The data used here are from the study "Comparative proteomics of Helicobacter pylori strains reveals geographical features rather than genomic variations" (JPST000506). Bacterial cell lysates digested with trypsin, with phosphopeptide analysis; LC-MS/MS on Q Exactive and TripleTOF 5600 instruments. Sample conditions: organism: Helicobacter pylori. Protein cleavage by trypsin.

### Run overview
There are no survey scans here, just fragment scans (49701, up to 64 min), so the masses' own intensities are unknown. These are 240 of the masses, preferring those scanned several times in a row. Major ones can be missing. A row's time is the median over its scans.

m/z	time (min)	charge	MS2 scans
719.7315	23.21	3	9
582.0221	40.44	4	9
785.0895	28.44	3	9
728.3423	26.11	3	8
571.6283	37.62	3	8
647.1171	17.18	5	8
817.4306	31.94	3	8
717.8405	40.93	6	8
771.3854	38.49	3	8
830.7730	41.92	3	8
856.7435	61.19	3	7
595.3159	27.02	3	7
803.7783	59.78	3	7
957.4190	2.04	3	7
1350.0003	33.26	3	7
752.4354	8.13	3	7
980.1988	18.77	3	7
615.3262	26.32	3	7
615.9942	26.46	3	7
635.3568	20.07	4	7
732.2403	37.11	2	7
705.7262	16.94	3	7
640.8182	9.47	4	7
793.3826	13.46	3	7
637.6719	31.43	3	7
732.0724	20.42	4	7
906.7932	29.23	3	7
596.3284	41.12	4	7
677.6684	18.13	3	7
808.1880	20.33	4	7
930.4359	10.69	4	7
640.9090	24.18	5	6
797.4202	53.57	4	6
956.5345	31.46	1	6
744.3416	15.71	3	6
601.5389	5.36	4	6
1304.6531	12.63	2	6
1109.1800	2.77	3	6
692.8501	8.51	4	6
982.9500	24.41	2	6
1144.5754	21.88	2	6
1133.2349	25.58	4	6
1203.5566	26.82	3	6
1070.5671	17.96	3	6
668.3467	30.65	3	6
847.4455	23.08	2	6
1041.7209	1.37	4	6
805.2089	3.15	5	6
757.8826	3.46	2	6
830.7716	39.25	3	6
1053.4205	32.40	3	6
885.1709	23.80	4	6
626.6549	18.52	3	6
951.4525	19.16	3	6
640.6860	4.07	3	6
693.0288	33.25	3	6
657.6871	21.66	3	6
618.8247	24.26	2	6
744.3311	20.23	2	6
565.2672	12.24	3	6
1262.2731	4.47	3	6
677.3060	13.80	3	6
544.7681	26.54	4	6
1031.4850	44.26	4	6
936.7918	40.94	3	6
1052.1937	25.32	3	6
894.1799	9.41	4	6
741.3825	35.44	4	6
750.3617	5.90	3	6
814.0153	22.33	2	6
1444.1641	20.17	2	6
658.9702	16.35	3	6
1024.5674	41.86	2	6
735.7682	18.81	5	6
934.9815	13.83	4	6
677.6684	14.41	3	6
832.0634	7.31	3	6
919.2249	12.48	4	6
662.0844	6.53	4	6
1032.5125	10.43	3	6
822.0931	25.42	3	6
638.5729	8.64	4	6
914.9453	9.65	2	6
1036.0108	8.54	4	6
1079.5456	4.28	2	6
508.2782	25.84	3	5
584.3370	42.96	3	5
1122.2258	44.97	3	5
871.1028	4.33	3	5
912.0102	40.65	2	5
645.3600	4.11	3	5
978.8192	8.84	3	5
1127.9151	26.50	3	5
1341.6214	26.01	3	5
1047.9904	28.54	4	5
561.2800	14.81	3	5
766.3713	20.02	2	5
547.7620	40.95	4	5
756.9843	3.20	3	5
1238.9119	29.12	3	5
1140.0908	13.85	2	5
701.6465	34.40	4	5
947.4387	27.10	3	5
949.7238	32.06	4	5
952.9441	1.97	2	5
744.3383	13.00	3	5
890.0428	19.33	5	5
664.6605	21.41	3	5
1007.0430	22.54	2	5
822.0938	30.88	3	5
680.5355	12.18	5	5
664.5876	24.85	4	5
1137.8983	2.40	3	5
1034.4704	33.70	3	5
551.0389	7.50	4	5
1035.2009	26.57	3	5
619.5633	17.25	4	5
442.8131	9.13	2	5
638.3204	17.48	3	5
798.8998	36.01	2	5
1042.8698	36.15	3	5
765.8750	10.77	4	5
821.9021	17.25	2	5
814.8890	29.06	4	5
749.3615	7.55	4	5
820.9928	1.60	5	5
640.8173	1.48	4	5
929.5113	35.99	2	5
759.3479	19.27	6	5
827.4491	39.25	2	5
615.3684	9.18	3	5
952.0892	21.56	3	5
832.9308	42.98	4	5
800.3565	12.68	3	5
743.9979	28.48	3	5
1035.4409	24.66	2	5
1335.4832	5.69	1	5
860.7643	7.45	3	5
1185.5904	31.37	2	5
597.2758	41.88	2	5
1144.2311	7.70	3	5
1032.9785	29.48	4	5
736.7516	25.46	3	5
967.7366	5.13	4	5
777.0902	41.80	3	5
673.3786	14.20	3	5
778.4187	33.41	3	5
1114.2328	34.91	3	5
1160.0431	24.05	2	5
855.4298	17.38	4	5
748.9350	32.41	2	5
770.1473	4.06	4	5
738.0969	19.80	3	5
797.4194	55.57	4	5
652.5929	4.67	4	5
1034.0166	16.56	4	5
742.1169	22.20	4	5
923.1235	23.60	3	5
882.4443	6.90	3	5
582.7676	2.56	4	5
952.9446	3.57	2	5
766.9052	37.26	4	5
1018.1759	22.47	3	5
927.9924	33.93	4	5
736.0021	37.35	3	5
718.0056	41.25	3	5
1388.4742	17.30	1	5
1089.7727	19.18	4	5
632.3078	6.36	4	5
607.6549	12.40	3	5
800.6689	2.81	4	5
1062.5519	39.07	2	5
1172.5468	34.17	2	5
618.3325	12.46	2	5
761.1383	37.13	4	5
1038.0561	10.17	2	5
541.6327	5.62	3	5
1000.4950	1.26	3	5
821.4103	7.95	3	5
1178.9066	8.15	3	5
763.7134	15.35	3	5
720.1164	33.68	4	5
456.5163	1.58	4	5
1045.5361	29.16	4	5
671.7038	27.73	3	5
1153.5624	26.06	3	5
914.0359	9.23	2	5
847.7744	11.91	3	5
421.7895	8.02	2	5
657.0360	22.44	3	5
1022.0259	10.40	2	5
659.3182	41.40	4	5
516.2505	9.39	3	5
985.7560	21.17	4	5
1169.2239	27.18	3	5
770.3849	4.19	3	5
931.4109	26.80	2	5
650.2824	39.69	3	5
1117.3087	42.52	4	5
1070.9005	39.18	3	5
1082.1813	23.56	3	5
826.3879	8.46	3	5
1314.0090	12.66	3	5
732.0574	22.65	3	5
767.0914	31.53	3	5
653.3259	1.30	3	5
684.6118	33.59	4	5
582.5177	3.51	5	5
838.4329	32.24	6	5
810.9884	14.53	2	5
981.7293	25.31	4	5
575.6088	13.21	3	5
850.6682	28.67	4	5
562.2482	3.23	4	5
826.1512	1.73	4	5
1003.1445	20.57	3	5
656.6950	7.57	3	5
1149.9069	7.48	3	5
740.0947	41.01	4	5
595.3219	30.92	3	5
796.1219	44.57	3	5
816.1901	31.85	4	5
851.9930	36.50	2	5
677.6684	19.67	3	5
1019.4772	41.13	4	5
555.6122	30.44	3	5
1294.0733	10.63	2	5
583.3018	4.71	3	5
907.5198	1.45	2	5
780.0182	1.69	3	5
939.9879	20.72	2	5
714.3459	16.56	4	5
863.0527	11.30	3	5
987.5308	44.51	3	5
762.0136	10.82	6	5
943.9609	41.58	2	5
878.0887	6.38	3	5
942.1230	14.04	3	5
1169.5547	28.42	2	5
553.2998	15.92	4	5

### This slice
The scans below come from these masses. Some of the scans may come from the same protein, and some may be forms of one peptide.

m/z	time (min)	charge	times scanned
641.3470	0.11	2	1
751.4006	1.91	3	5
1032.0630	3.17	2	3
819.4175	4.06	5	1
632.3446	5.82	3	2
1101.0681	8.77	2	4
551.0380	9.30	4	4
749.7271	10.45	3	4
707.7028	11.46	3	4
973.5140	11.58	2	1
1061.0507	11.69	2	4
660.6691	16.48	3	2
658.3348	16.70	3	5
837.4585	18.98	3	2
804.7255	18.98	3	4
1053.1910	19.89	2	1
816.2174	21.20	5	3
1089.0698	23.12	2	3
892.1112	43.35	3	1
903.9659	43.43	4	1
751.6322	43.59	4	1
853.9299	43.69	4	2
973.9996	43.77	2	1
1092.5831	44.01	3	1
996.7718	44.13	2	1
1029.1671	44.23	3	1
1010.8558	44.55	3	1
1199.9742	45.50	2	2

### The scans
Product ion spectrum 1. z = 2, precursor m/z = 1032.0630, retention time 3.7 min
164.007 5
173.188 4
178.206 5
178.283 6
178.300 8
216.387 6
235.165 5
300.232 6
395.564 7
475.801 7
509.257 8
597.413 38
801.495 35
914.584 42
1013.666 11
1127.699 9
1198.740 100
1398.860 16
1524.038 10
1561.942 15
Suggested sequence: SVDEAYSIANVIGFPIIVR
Confidence: 90%
Ions assigned:
- y5+, 597.413
- y7+, 801.495
- y8+, 914.584
- y9+, 1013.666
- y10+, 1127.699
- y11+, 1198.740
- y13+, 1398.860
- y14+, 1561.942

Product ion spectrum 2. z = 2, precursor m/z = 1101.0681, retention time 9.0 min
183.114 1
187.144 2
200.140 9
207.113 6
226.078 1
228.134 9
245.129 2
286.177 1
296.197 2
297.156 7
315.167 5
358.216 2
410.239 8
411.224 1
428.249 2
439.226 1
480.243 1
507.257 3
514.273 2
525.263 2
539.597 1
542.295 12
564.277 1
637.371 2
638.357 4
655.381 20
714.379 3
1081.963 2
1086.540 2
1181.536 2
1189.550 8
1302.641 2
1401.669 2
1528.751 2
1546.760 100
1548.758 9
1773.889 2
Suggested sequence: NISLNIPFISAAMDTVTEHK
Confidence: 90%
Ions assigned:
- a2+, 200.140
- b2+, 228.134
- int. PF, 245.129
- b3-H2O+, 297.156
- b3+, 315.167
- int. IPF, 358.216
- b4-H2O+, 410.239
- b4-NH3+, 411.224
- b4+, 428.249
- b5-NH3+, 525.263
- b5+, 542.295
- b6-H2O+, 637.371
- b6-NH3+, 638.357
- b6+, 655.381
- y6+, 714.379
- y11+, 1189.550
- y12+, 1302.641
- y14-H2O+, 1528.751
- y14+, 1546.760
- y16+, 1773.889

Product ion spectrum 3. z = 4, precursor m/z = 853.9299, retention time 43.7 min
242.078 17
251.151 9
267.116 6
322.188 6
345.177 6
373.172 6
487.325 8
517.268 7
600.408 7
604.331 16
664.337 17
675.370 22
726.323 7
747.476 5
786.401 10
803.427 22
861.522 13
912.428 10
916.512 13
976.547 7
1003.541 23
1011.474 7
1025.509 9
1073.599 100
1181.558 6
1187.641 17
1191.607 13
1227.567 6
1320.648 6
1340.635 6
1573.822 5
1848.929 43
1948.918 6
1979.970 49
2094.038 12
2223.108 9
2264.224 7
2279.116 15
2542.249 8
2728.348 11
Suggested sequence: IHALNDPVVLEHFSFEMLEGMSLQASQELK
Confidence: 45%
Other possibilities: IHAINDPVVLEHFSFEMLEGMSLQASQELK, probability 45%
I/L variants: identical fragment masses.
Ions assigned, taking the likeliest candidate:
- b2+, 251.151
- b3+, 322.188
- y5+, 604.331
- b6+, 664.337
- y6+, 675.370
- y7-NH3+, 786.401
- y7+, 803.427
- y16-NH3++, 912.428
- y8+, 916.512
- y9+, 1003.541
- y11+, 1191.607
- y12+, 1320.648
- b16+, 1848.929
- b17+, 1979.970
- b20+, 2279.116

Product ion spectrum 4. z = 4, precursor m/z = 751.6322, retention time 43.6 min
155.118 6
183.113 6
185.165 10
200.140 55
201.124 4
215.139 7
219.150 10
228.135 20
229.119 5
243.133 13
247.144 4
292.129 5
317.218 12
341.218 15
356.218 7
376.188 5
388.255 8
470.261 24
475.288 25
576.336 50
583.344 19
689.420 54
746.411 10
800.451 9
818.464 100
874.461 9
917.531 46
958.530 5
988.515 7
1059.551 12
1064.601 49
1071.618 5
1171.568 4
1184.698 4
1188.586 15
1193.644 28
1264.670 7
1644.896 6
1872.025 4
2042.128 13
Suggested sequence: M(ox)GYQGAKNILELYQNAEFVEITSAGLK
Confidence: 90%
Ions assigned:
- int. AK, 200.140
- int. VE-CO, 201.124
- int. IT, 215.139
- int. FV-CO, 219.150
- int. NI, 228.135
- int. VE, 229.119
- int. LE, 243.133
- int. FV, 247.144
- int. YQ, 292.129
- y3+, 317.218
- int. NIL, 341.218
- int. ILE, 356.218
- int. EFV, 376.188
- y4+, 388.255
- int. NILE, 470.261
- y5+, 475.288
- y6+, 576.336
- y7+, 689.420
- y8-H2O+, 800.451
- y8+, 818.464
- y9+, 917.531
- y10+, 1064.601
- y11+, 1193.644
- y12+, 1264.670

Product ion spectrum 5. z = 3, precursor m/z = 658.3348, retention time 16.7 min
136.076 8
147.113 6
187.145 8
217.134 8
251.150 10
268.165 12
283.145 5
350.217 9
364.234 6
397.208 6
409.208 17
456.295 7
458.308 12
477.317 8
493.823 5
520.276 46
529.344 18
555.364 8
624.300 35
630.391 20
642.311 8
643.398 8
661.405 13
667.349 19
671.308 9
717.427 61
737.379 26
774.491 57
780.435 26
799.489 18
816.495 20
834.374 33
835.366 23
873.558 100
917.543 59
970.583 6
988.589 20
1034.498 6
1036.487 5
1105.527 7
Suggested sequence: PAVESGTIIASIYFDFDK
Confidence: 99%
Ions assigned:
- Imm-Y, 136.076
- y1+, 147.113
- b3+, 268.165
- b4+, 397.208
- y3+, 409.208
- b7-H2O+, 624.300
- b7+, 642.311
- y5+, 671.308
- b8-H2O+, 737.379
- y6+, 834.374
- y8+, 1034.498
- y9+, 1105.527

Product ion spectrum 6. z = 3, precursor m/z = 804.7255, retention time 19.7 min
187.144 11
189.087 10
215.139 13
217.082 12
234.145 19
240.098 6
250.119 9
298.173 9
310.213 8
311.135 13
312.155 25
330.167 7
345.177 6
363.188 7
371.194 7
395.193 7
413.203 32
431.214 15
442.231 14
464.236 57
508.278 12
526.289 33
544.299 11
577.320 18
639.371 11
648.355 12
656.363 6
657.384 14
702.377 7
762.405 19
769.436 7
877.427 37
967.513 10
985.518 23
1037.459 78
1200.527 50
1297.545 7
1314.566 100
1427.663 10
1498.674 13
Suggested sequence: DTITLLEQAINYC(cam)DNAITESK
Confidence: 50%
Other possibilities: DTLTLLEQAINYC(cam)DNAITESK, probability 50%
I/L variants: identical fragment masses.
Ions assigned, taking the likeliest candidate:
- int. TI-CO, 187.144
- a2+, 189.087
- int. TI, 215.139
- b2+, 217.082
- y2+, 234.145
- b3-H2O+, 312.155
- b3+, 330.167
- y3-H2O+, 345.177
- y3+, 363.188
- int. LEQ, 371.194
- b4-H2O+, 413.203
- b4+, 431.214
- int. LEQA, 442.231
- y4+, 464.236
- b5-H2O+, 526.289
- b5+, 544.299
- y5+, 577.320
- b6-H2O+, 639.371
- y6+, 648.355
- b6+, 657.384
- y7+, 762.405
- y8+, 877.427
- b9-H2O+, 967.513
- b9+, 985.518
- y9+, 1037.459
- y10+, 1200.527
- y11-NH3+, 1297.545
- y11+, 1314.566
- y13+, 1498.674

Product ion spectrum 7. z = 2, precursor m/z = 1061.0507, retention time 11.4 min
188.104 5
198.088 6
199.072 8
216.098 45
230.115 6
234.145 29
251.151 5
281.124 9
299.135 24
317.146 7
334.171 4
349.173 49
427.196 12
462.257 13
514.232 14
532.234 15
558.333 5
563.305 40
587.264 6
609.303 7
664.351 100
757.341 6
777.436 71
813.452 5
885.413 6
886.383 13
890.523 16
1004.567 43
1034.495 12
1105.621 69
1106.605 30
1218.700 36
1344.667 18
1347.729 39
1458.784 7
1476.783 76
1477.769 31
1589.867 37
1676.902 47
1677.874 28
Suggested sequence: NTTQSLEEITNIITTIDSK
Confidence: 99%
Ions assigned:
- a2+, 188.104
- b2-H2O+, 198.088
- b2-NH3+, 199.072
- b2+, 216.098
- int. TQ, 230.115
- y2+, 234.145
- b3-H2O+, 299.135
- b3+, 317.146
- y3+, 349.173
- b4-H2O+, 427.196
- y4+, 462.257
- b5-H2O+, 514.232
- b5+, 532.234
- y5+, 563.305
- y6+, 664.351
- b7-NH3+, 757.341
- y7+, 777.436
- b8-NH3+, 886.383
- y8+, 890.523
- y9+, 1004.567
- y10+, 1105.621
- y11+, 1218.700
- b12+, 1344.667
- y12+, 1347.729
- y13-H2O+, 1458.784
- y13+, 1476.783
- y14+, 1589.867
- y15+, 1676.902

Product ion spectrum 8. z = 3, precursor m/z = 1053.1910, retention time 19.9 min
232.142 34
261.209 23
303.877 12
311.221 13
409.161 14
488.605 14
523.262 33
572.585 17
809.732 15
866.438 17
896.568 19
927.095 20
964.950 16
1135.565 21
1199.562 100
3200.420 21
Suggested sequence: ALALGASSVMIGSLLAGTEESPGDFM(ox)IYQGR
Confidence: 60%
Ions assigned:
- y2+, 232.142
- y4+, 523.262
- y10+, 1199.562

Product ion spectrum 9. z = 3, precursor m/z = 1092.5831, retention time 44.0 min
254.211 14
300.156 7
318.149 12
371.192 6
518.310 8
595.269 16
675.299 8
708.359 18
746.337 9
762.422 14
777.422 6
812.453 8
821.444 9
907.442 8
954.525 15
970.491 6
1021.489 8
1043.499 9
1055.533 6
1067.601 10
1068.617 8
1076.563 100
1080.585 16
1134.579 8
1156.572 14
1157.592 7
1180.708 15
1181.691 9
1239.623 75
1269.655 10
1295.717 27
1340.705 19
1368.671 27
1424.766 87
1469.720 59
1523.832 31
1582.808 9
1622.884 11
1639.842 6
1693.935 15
Suggested sequence: IIVEIDRDLLDEVVAITEYPSALLGEFDK
Confidence: 99%
Ions assigned:
- int. LGE, 300.156
- y5+, 595.269
- y6+, 708.359
- b13++, 762.422
- y7+, 821.444
- b8+, 954.525
- b9+, 1067.601
- y10+, 1076.563
- b10+, 1180.708
- y11+, 1239.623
- b11+, 1295.717
- y12+, 1368.671
- b12+, 1424.766
- y13+, 1469.720
- b13+, 1523.832
- y14+, 1582.808
- b14+, 1622.884
- b15+, 1693.935

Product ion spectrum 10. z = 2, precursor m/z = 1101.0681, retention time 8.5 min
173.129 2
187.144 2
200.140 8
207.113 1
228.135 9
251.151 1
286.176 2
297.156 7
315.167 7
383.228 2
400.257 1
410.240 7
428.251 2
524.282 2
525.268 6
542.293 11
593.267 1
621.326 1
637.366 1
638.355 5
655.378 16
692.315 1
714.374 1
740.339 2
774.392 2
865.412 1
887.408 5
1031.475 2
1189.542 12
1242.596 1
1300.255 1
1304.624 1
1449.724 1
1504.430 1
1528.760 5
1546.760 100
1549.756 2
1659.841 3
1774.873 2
The same precursor as scan 2. Shared peaks include scan 2's b2+, b3+, b4+, b5+, b6+, y6+, y11+ and y14+.
Suggested sequence: NISLNIPFISAAMDTVTEHK
Confidence: 90%
Ions assigned:
- a2+, 200.140
- b2+, 228.135
- b3-H2O+, 297.156
- b3+, 315.167
- a4+, 400.257
- b4-H2O+, 410.240
- b4+, 428.251
- b5-H2O+, 524.282
- b5-NH3+, 525.268
- b5+, 542.293
- b6-H2O+, 637.366
- b6-NH3+, 638.355
- b6+, 655.378
- y6+, 714.374
- y9+, 1031.475
- y11+, 1189.542
- y14-H2O+, 1528.760
- y14+, 1546.760
- y15+, 1659.841

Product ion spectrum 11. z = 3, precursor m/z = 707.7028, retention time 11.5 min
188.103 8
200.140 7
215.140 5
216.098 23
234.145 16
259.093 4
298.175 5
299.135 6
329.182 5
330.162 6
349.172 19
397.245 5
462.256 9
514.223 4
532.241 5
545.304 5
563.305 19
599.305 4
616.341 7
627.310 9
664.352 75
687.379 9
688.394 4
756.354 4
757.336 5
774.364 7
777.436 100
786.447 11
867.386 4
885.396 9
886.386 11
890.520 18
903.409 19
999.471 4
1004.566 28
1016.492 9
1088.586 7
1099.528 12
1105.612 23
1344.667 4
The same neutral mass as scan 7, in a different charge state and at about the same time. Shared peaks include that scan's y3+, y4+, y5+, y6+, y7+, y8+, y9+ and y10+.
Suggested sequence: NTTQSLEEITNIITTIDSK
Confidence: 99%
Ions assigned:
- a2+, 188.103
- int. IT, 215.140
- b2+, 216.098
- y2+, 234.145
- int. EE, 259.093
- b3-H2O+, 299.135
- int. QSL, 329.182
- y3+, 349.172
- y4+, 462.256
- b5-H2O+, 514.223
- b5+, 532.241
- y5+, 563.305
- b6-H2O+, 627.310
- y6+, 664.352
- b7-H2O+, 756.354
- b7-NH3+, 757.336
- b7+, 774.364
- y7+, 777.436
- b8-H2O+, 885.396
- b8-NH3+, 886.386
- y8+, 890.520
- b8+, 903.409
- b9-NH3+, 999.471
- y9+, 1004.566
- b9+, 1016.492
- y10-NH3+, 1088.586
- b10-H2O+, 1099.528
- y10+, 1105.612
- b12+, 1344.667

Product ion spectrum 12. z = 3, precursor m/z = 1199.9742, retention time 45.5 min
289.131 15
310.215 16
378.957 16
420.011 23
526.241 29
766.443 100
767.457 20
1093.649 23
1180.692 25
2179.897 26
Suggested sequence: FMPELEWQYGYLFALIVMAISTILPVLYFK via the M+2 peak
Confidence: 30%
Other possibilities: FMPELEWQYGYLFALIVMAISTILPVIYFK via the M+2 peak, probability 30%
I/L variants: identical fragment masses.
Ions assigned, taking the likeliest candidate:
- int. LPV, 310.215
- y6+, 766.443
- y9+, 1093.649
- y10+, 1180.692

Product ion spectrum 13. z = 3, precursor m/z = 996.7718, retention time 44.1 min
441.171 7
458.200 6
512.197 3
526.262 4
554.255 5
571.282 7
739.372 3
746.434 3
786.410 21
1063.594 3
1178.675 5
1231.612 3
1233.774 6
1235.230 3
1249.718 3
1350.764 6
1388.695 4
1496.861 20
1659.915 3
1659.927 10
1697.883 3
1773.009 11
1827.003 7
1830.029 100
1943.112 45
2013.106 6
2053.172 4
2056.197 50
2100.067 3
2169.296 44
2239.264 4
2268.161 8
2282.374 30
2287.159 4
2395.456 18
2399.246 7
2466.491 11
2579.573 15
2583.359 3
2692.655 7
Suggested sequence: unassigned

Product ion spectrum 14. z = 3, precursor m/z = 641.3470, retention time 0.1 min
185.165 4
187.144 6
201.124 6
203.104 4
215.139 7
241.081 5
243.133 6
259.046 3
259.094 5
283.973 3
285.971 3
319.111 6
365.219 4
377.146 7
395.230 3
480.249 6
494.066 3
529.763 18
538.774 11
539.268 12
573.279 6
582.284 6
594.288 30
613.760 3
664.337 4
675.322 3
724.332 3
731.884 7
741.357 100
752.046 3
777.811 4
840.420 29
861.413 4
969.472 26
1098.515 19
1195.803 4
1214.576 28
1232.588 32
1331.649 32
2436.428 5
Suggested sequence: no confident match

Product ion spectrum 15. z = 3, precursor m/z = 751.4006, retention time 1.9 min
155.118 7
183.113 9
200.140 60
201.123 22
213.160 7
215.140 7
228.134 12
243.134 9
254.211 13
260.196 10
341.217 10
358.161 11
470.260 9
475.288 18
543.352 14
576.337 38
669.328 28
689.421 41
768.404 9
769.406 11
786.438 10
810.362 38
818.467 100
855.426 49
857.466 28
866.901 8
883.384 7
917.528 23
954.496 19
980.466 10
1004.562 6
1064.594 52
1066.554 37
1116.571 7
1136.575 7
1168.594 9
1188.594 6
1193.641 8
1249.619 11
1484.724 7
Compared with scan 4, the neutral mass is about 751.32 Da lighter. Shared peaks include that scan's y5+, y6+, y7+, y8+, y9+, y10+ and y11+.
Suggested sequence: NILELYQNAEFVEITSAGLK
Confidence: 99%
Ions assigned:
- a2+, 200.140
- int. IT, 215.140
- b2+, 228.134
- int. LE, 243.134
- y2+, 260.196
- b3+, 341.217
- b4+, 470.260
- y5+, 475.288
- y6+, 576.337
- y7+, 689.421
- y8+, 818.467
- y9+, 917.528
- y10+, 1064.594
- b10+, 1188.594
- y11+, 1193.641

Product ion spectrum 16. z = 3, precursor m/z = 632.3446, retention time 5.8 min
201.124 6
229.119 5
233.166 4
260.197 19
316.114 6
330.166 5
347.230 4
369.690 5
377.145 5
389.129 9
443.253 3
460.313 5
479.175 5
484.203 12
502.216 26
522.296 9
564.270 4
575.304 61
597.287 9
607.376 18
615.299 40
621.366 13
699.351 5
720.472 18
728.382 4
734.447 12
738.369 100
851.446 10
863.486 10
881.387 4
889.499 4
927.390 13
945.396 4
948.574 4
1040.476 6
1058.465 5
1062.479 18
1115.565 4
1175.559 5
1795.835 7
Suggested sequence: KDNLVDFDDLLFLSLK
Confidence: 90%
Ions assigned:
- y2+, 260.197
- y3+, 347.230
- y4+, 460.313
- y5+, 607.376
- y6+, 720.472
- y8+, 948.574
- b9+, 1062.479
- b10+, 1175.559
Probably mixed in: LGDTDLIAEVEHDYTIYGEELK (4+, m/z 631.56): b5+ 502.216, y5+ 575.304, b6+ 615.299, b7+ 728.382, y6+ 738.369, y7+ 851.446, y9+ 1115.565, y15+ 1795.835

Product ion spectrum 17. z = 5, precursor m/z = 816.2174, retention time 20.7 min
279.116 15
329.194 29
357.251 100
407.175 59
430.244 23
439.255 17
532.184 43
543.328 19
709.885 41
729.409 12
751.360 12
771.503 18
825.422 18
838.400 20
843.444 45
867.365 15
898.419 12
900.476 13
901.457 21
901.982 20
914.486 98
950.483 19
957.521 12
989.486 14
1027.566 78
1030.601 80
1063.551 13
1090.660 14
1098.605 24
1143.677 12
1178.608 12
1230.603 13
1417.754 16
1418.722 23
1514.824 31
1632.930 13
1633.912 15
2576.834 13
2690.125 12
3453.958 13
Suggested sequence: MFQPLLDAYTDSTHLDETTHKPPLNIALANWWPLK
Confidence: 60%
Other possibilities: MFQPLLDAYTDSTHLDETTHKPPINIALANWWPLK, probability 30%
I/L variants: identical fragment masses.
Ions assigned, taking the likeliest candidate:
- b2+, 279.116
- y3+, 357.251
- b3+, 407.175
- int. PLLD, 439.255
- y4+, 543.328
- y5+, 729.409
- y6+, 843.444
- y7+, 914.486
- y8+, 1027.566
- y9+, 1098.605
- y14+, 1632.930

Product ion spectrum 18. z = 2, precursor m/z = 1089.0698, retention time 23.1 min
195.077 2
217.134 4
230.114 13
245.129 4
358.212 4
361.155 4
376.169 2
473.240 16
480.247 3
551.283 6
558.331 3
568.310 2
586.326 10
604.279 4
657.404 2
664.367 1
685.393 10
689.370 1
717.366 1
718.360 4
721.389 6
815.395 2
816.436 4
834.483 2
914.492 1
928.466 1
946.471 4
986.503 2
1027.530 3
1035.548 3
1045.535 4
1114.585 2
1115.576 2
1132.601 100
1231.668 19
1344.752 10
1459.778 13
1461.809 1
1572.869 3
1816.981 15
Suggested sequence: TQMPFLDLVPSNLGLAGFEK
Confidence: 99%
Ions assigned:
- int. PF-CO, 217.134
- b2+, 230.114
- int. PF, 245.129
- int. PFL, 358.212
- b3+, 361.155
- int. MPF, 376.169
- int. PFLD, 473.240
- y4+, 480.247
- y5+, 551.283
- int. PFLDL, 586.326
- y6+, 664.367
- int. PFLDLV, 685.393
- b6+, 718.360
- y7+, 721.389
- b8-H2O+, 928.466
- b8+, 946.471
- b9-H2O+, 1027.530
- y10+, 1035.548
- b9+, 1045.535
- y11-H2O+, 1114.585
- y11-NH3+, 1115.576
- y11+, 1132.601
- y12+, 1231.668
- y13+, 1344.752
- y14+, 1459.778
- y15+, 1572.869
- y17+, 1816.981

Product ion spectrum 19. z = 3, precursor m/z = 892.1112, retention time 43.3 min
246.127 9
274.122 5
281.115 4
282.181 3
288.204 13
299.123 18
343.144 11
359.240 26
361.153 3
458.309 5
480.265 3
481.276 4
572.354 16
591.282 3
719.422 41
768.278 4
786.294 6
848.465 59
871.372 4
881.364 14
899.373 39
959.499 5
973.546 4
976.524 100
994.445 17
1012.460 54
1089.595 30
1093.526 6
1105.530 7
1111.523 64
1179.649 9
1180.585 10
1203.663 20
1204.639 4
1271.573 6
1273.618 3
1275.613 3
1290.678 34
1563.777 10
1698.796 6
Suggested sequence: ETSTHDDILVC(cam)LSNLQEFNVALR
Confidence: 99%
Ions assigned:
- int. C(cam)L-CO, 246.127
- int. C(cam)L, 274.122
- y2+, 288.204
- int. C(cam)LS-H2O, 343.144
- y3+, 359.240
- int. C(cam)LS, 361.153
- y4+, 458.309
- y5+, 572.354
- y6+, 719.422
- b7-H2O+, 768.278
- b7+, 786.294
- y7+, 848.465
- b8-H2O+, 881.364
- b8+, 899.373
- y8-NH3+, 959.499
- y8+, 976.524
- b9-H2O+, 994.445
- b9+, 1012.460
- y9+, 1089.595
- b10-H2O+, 1093.526
- b10+, 1111.523
- y10+, 1203.663
- b11+, 1271.573
- y11+, 1290.678
- y13+, 1563.777
- b15+, 1698.796

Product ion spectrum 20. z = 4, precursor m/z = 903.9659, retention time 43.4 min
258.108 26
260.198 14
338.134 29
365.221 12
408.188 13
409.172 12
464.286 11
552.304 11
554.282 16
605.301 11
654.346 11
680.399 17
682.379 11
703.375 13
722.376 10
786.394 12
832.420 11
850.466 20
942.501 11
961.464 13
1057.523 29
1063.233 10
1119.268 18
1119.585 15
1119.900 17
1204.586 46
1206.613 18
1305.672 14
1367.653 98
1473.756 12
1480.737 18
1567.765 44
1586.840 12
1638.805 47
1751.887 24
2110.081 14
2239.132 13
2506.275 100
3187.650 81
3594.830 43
Suggested sequence: QEPAPVVEEKPAVESGTIIASIYFDFDKYEIK
Confidence: 99%
Ions assigned:
- b2+, 258.108
- y2+, 260.198
- b3-NH3+, 338.134
- int. PAPV, 365.221
- b4-H2O+, 408.188
- b4-NH3+, 409.172
- int. PAPVV, 464.286
- y4+, 552.304
- b10++, 554.282
- b6-NH3+, 605.301
- y5+, 680.399
- int. PVVEEK, 682.379
- b7-H2O+, 703.375
- b8-H2O+, 832.420
- y7+, 942.501
- b9-H2O+, 961.464
- y8+, 1057.523
- y28+++, 1063.233
- y9+, 1204.586
- y10+, 1367.653
- y11+, 1480.737
- y12+, 1567.765
- y13+, 1638.805
- y14+, 1751.887
- y18+, 2110.081
- y19+, 2239.132
- y22+, 2506.275
- y28+, 3187.650

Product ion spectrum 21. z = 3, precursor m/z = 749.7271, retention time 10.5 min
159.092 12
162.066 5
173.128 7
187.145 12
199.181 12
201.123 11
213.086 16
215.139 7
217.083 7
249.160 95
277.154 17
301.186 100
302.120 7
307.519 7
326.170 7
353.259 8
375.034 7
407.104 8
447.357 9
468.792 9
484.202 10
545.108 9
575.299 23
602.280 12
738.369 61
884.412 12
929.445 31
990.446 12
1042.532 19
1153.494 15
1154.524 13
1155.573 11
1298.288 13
Suggested sequence: unassigned

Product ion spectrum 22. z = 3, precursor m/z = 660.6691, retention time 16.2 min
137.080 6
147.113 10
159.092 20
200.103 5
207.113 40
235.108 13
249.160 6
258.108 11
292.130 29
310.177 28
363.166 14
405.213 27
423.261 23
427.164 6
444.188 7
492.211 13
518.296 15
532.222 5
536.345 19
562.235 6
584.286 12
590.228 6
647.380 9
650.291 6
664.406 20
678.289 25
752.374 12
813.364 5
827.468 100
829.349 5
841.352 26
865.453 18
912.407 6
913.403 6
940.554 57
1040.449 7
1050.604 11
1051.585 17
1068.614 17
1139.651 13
Suggested sequence: AYQEWYAQIYQILYK
Confidence: 99%
Ions assigned:
- y1+, 147.113
- Imm-W, 159.092
- int. AQ, 200.103
- a2+, 207.113
- b2+, 235.108
- int. QE, 258.108
- int. YQ, 292.130
- y2+, 310.177
- b3+, 363.166
- int. QIY, 405.213
- y3+, 423.261
- int. QEW, 444.188
- b4+, 492.211
- int. IYQI, 518.296
- y4+, 536.345
- y5-NH3+, 647.380
- a5+, 650.291
- y5+, 664.406
- b5+, 678.289
- a6+, 813.364
- y6+, 827.468
- b6+, 841.352
- y7+, 940.554
- b8+, 1040.449
- y8-NH3+, 1051.585
- y8+, 1068.614
- y9+, 1139.651

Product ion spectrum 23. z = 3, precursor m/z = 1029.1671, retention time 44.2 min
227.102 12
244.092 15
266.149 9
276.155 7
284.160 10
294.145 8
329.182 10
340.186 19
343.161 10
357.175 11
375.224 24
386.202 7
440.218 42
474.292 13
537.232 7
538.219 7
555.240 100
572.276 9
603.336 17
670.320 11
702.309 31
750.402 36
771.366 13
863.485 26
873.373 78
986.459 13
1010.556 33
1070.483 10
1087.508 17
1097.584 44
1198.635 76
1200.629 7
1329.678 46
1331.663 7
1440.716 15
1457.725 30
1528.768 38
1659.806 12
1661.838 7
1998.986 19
Suggested sequence: (pyro)-QSIQDFNGITPELMAQMTSFIFEVVEK
Confidence: 99%
Ions assigned:
- int. PE, 227.102
- int. QD, 244.092
- y2+, 276.155
- a3+, 284.160
- b3-H2O+, 294.145
- int. SIQ, 329.182
- int. PEL, 340.186
- int. IQD, 357.175
- y3+, 375.224
- int. NGIT, 386.202
- b4+, 440.218
- y4+, 474.292
- b5-H2O+, 537.232
- b5-NH3+, 538.219
- b5+, 555.240
- y5+, 603.336
- int. PELMAQ, 670.320
- b6+, 702.309
- y6+, 750.402
- y7+, 863.485
- b8+, 873.373
- b9+, 986.459
- y8+, 1010.556
- b10-NH3+, 1070.483
- b10+, 1087.508
- y9+, 1097.584
- y10+, 1198.635
- y11+, 1329.678
- y12-NH3+, 1440.716
- y12+, 1457.725
- y13+, 1528.768
- y14+, 1659.806
- y17+, 1998.986

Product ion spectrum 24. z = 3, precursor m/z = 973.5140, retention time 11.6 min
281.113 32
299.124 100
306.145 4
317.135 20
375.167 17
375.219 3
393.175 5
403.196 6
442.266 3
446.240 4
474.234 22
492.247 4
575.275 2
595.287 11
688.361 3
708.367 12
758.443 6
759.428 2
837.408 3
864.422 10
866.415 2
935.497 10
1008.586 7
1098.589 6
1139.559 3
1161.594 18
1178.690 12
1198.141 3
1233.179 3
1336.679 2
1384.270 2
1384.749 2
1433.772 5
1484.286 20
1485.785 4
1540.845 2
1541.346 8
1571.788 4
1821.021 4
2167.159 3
Suggested sequence: ASFSILSIFKIGVGPSSSHTIGPMEAGAR via the M+1 peak
Confidence: 60%
Ions assigned:
- b3+, 306.145
- b4-H2O+, 375.167
- b4+, 393.175
- b7-H2O+, 688.361
- b15++, 759.428
- y11+, 1139.559
- y24-NH3++, 1198.141
- b27++, 1336.679

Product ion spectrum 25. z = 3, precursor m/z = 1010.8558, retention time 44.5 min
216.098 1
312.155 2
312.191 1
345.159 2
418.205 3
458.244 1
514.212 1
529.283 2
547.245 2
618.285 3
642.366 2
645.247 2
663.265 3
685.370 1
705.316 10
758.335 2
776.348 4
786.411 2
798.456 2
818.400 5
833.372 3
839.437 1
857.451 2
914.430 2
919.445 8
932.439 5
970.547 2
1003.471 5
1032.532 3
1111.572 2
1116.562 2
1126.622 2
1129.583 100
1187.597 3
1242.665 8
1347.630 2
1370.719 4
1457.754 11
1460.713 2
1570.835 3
Suggested sequence: DTLSDMLGVALAC(cam)LISQIPLTLSAENER
Confidence: 50%
Other possibilities: DTLSDMLGVALAC(cam)LISQIPLTISAENER, probability 50%
I/L variants: identical fragment masses.
Ions assigned, taking the likeliest candidate:
- int. SQ, 216.098
- b3-H2O+, 312.155
- int. PLT, 312.191
- int. LAC(cam), 345.159
- y3+, 418.205
- int. LAC(cam)L, 458.244
- b5-H2O+, 514.212
- y4+, 547.245
- y5+, 618.285
- b6-H2O+, 645.247
- b6+, 663.265
- y6+, 705.316
- b7-H2O+, 758.335
- b7+, 776.348
- y7+, 818.400
- b8+, 833.372
- b9-H2O+, 914.430
- y8+, 919.445
- b9+, 932.439
- b10+, 1003.471
- y9+, 1032.532
- y10-H2O+, 1111.572
- b11+, 1116.562
- y10+, 1129.583
- b12+, 1187.597
- y11+, 1242.665
- b13+, 1347.630
- y12+, 1370.719
- y13+, 1457.754
- b14+, 1460.713
- y14+, 1570.835

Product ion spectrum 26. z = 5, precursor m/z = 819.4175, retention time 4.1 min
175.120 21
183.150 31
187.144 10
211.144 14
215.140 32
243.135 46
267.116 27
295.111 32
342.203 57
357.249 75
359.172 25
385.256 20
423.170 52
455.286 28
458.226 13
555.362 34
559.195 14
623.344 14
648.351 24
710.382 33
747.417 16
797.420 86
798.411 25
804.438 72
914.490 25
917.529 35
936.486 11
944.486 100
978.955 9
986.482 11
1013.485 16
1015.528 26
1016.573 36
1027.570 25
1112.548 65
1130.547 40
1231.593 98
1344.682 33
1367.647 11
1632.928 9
Suggested sequence: M(ox)FQPLLDAYTDSTHLDETTHKPPLNIALANWWPLK
Confidence: 40%
Other possibilities: M(ox)FQPLLDAYTDSTHLDETTHKPPINIALANWWPLK, probability 20%
I/L variants: identical fragment masses.
Ions assigned, taking the likeliest candidate:
- a2+, 267.116
- b2+, 295.111
- y3+, 357.249
- b3-CH4SO+, 359.172
- b3+, 423.170
- b7-CH4SO+, 797.420
- y7+, 914.490
- y8+, 1027.570
- y14+, 1632.928

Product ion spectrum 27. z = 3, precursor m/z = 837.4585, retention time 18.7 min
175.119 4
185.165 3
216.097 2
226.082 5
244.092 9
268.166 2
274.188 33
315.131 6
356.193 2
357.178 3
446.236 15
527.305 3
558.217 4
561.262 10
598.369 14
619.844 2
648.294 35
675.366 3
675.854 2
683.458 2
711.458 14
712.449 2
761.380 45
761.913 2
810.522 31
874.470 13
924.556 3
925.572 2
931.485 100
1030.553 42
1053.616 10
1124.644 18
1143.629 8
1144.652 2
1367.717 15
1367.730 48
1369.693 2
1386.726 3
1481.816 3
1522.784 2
Suggested sequence: RLGSAILVNEANELVGILSDGDVR
Confidence: 99%
Ions assigned:
- y1+, 175.119
- int. GSA, 216.097
- int. NE-H2O, 226.082
- int. NE, 244.092
- y2+, 274.188
- int. NEA, 315.131
- int. NEL, 357.178
- y4+, 446.236
- b10++, 527.305
- y5+, 561.262
- b6+, 598.369
- b12++, 619.844
- y6+, 648.294
- b13-H2O++, 675.366
- b13-NH3++, 675.854
- a7+, 683.458
- b7+, 711.458
- y7+, 761.380
- b8+, 810.522
- y8+, 874.470
- b9+, 924.556
- y9+, 931.485
- y10+, 1030.553
- b10+, 1053.616
- b11+, 1124.644
- y11+, 1143.629
- b13+, 1367.730
- y13-NH3+, 1369.693
- y13+, 1386.726

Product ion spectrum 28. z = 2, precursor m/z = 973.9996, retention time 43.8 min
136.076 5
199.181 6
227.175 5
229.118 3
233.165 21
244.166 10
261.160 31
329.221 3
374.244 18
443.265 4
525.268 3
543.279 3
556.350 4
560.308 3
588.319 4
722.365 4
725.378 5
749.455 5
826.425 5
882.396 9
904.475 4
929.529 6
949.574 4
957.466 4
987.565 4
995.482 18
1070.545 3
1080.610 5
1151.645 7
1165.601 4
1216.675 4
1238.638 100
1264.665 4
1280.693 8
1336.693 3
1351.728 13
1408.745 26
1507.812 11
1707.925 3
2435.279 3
Suggested sequence: IDYGFAEAMTVYGIIGVK
Confidence: 90%
Ions assigned:
- Imm-Y, 136.076
- b2+, 229.118
- y7+, 749.455
- y9+, 949.574
- y10+, 1080.610
- y11+, 1151.645
- y12+, 1280.693
- y13+, 1351.728

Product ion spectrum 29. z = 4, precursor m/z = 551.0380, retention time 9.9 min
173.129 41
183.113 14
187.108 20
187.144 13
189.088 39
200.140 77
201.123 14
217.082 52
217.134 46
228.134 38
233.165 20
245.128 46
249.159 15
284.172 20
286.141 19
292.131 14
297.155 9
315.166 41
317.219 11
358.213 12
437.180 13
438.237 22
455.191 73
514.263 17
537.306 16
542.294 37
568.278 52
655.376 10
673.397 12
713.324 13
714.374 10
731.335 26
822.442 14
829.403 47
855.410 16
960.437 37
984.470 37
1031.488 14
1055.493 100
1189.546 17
Same neutral mass as scan 2, at another charge. Recurring here: that scan's b2+, b3+, b5+, b6+, y6+ and y11+.
Suggested sequence: NISLNIPFISAAMDTVTEHK
Confidence: 99%
Ions assigned:
- a2+, 200.140
- b2+, 228.134
- y2+, 284.172
- b3-H2O+, 297.155
- b3+, 315.166
- int. IPF, 358.213
- y4+, 514.263
- b5+, 542.294
- b6+, 655.376
- y6+, 714.374
- y7+, 829.403
- y8+, 960.437
- y9+, 1031.488
- y11+, 1189.546

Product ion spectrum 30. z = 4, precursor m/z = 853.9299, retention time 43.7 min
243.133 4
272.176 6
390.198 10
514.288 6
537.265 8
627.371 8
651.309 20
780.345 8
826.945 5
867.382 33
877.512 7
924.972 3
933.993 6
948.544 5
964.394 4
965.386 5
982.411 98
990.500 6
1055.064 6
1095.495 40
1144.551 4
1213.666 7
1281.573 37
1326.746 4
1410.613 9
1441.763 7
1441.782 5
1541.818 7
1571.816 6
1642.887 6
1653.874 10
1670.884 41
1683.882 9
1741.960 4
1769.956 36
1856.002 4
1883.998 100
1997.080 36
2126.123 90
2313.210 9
Suggested sequence: IHALNDPVVLEHFSFEMLEGMSLQASQELK
Confidence: 30%
Other possibilities: IHAINDPVVLEHFSFEMLEGMSLQASQELK, probability 30%
I/L variants: identical fragment masses.
Ions assigned, taking the likeliest candidate:
- b16++, 924.972
- b17++, 990.500
Probably mixed in: SLIEALIHAGAHLDTQVNIEWLDSENFNEK (4+, m/z 852.43): y3+ 390.198, b5+ 514.288, y4+ 537.265, b6+ 627.371, y5+ 651.309, y7+ 867.382, b8+ 877.512, y8+ 982.411, y9+ 1095.495, b12+ 1213.666, y10+ 1281.573, b13+ 1326.746, y11+ 1410.613, b14+ 1441.782, b16+ 1670.884, b17+ 1769.956, b18+ 1883.998, b19+ 1997.080, b20+ 2126.123

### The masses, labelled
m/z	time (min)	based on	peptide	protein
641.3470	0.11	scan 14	unknown	-
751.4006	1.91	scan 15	NILELYQNAEFVEITSAGLK	guaB
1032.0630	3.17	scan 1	SVDEAYSIANVIGFPIIVR	carB
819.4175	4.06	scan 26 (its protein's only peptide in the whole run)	M(ox)FQPLLDAYTDSTHLDETTHKPPLNIALANWWPLK (only a guess)	Alpha-(1,3)-fucosyltransferase (A0ABD7CDU9), if the peptide is right (rests on one peptide)
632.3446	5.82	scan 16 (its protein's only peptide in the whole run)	KDNLVDFDDLLFLSLK	uvrD (rests on one peptide)
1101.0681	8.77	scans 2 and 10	NISLNIPFISAAMDTVTEHK	a variant or close relative of guaB
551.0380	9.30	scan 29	NISLNIPFISAAMDTVTEHK	a variant or close relative of guaB
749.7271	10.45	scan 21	unknown	-
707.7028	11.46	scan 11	NTTQSLEEITNIITTIDSK	Methyl-accepting chemotaxis protein (TlpA) (A0A6F8EBP9)
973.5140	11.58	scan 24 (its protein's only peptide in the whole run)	ASFSILSIFKIGVGPSSSHTIGPMEAGAR via the M+1 peak (uncertain)	sdaA, if the peptide is right (rests on one peptide)
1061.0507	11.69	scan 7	NTTQSLEEITNIITTIDSK	Methyl-accepting chemotaxis protein (TlpA) (A0A6F8EBP9)
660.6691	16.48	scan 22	AYQEWYAQIYQILYK	TonB C-terminal domain-containing protein (A0AAE7TRK9)
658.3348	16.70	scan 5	PAVESGTIIASIYFDFDK	Peptidoglycan-binding protein (A0A1A9HBS1)
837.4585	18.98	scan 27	RLGSAILVNEANELVGILSDGDVR	KpsF/GutQ family sugar-phosphate isomerase (A0AAE7PK64)
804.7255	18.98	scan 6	DTITLLEQAINYC(cam)DNAITESK (I or L uncertain)	dnaX
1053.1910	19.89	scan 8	ALALGASSVMIGSLLAGTEESPGDFM(ox)IYQGR (uncertain)	guaB, if the peptide is right
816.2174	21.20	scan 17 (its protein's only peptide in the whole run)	MFQPLLDAYTDSTHLDETTHKPPLNIALANWWPLK (I or L uncertain)	Alpha-(1,3)-fucosyltransferase (A0ABD7CDU9) (rests on one peptide)
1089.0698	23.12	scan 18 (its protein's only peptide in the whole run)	TQMPFLDLVPSNLGLAGFEK	ParA family protein (A0A1Q2PBS4) (rests on one peptide)
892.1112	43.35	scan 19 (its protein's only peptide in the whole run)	ETSTHDDILVC(cam)LSNLQEFNVALR	corA (rests on one peptide)
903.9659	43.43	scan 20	QEPAPVVEEKPAVESGTIIASIYFDFDKYEIK	a variant or close relative of Peptidoglycan-binding protein (A0A1A9HBS1)
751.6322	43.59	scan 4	M(ox)GYQGAKNILELYQNAEFVEITSAGLK	guaB
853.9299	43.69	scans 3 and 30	IHALNDPVVLEHFSFEMLEGMSLQASQELK (I or L uncertain)	L-glutamate gamma-semialdehyde dehydrogenase (A0A7K1NZN3)
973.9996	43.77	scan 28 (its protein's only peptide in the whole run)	IDYGFAEAMTVYGIIGVK	rpsC (rests on one peptide)
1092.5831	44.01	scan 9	IIVEIDRDLLDEVVAITEYPSALLGEFDK	glyS
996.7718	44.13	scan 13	unknown	-
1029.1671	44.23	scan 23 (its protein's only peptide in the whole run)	(pyro)-QSIQDFNGITPELMAQMTSFIFEVVEK	HP_0404 (rests on one peptide)
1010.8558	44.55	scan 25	DTLSDMLGVALAC(cam)LISQIPLTLSAENER (I or L uncertain)	L-glutamate gamma-semialdehyde dehydrogenase (A0A7K1NZN3)
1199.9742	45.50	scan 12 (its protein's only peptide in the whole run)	FMPELEWQYGYLFALIVMAISTILPVLYFK via the M+2 peak (only a guess)	corA, if the peptide is right (rests on one peptide)

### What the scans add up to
- Scans 2, 4, 10, 15 and 29: 3 peptides of Inosine-5'-monophosphate dehydrogenase (guaB, P56088) or of its close relatives. Scan 8 may belong here too.
- Scans 3 and 25: 2 peptides of L-glutamate gamma-semialdehyde dehydrogenase (F7218_02085, A0A7K1NZN3). These scans cover residues 354-383 and 1048-1075 of its 1185 residues. Scan 30 may belong here too.
- Scans 5 and 20: 2 peptides of Peptidoglycan-binding protein (AA973_05025, A0A1A9HBS1) or of its close relatives.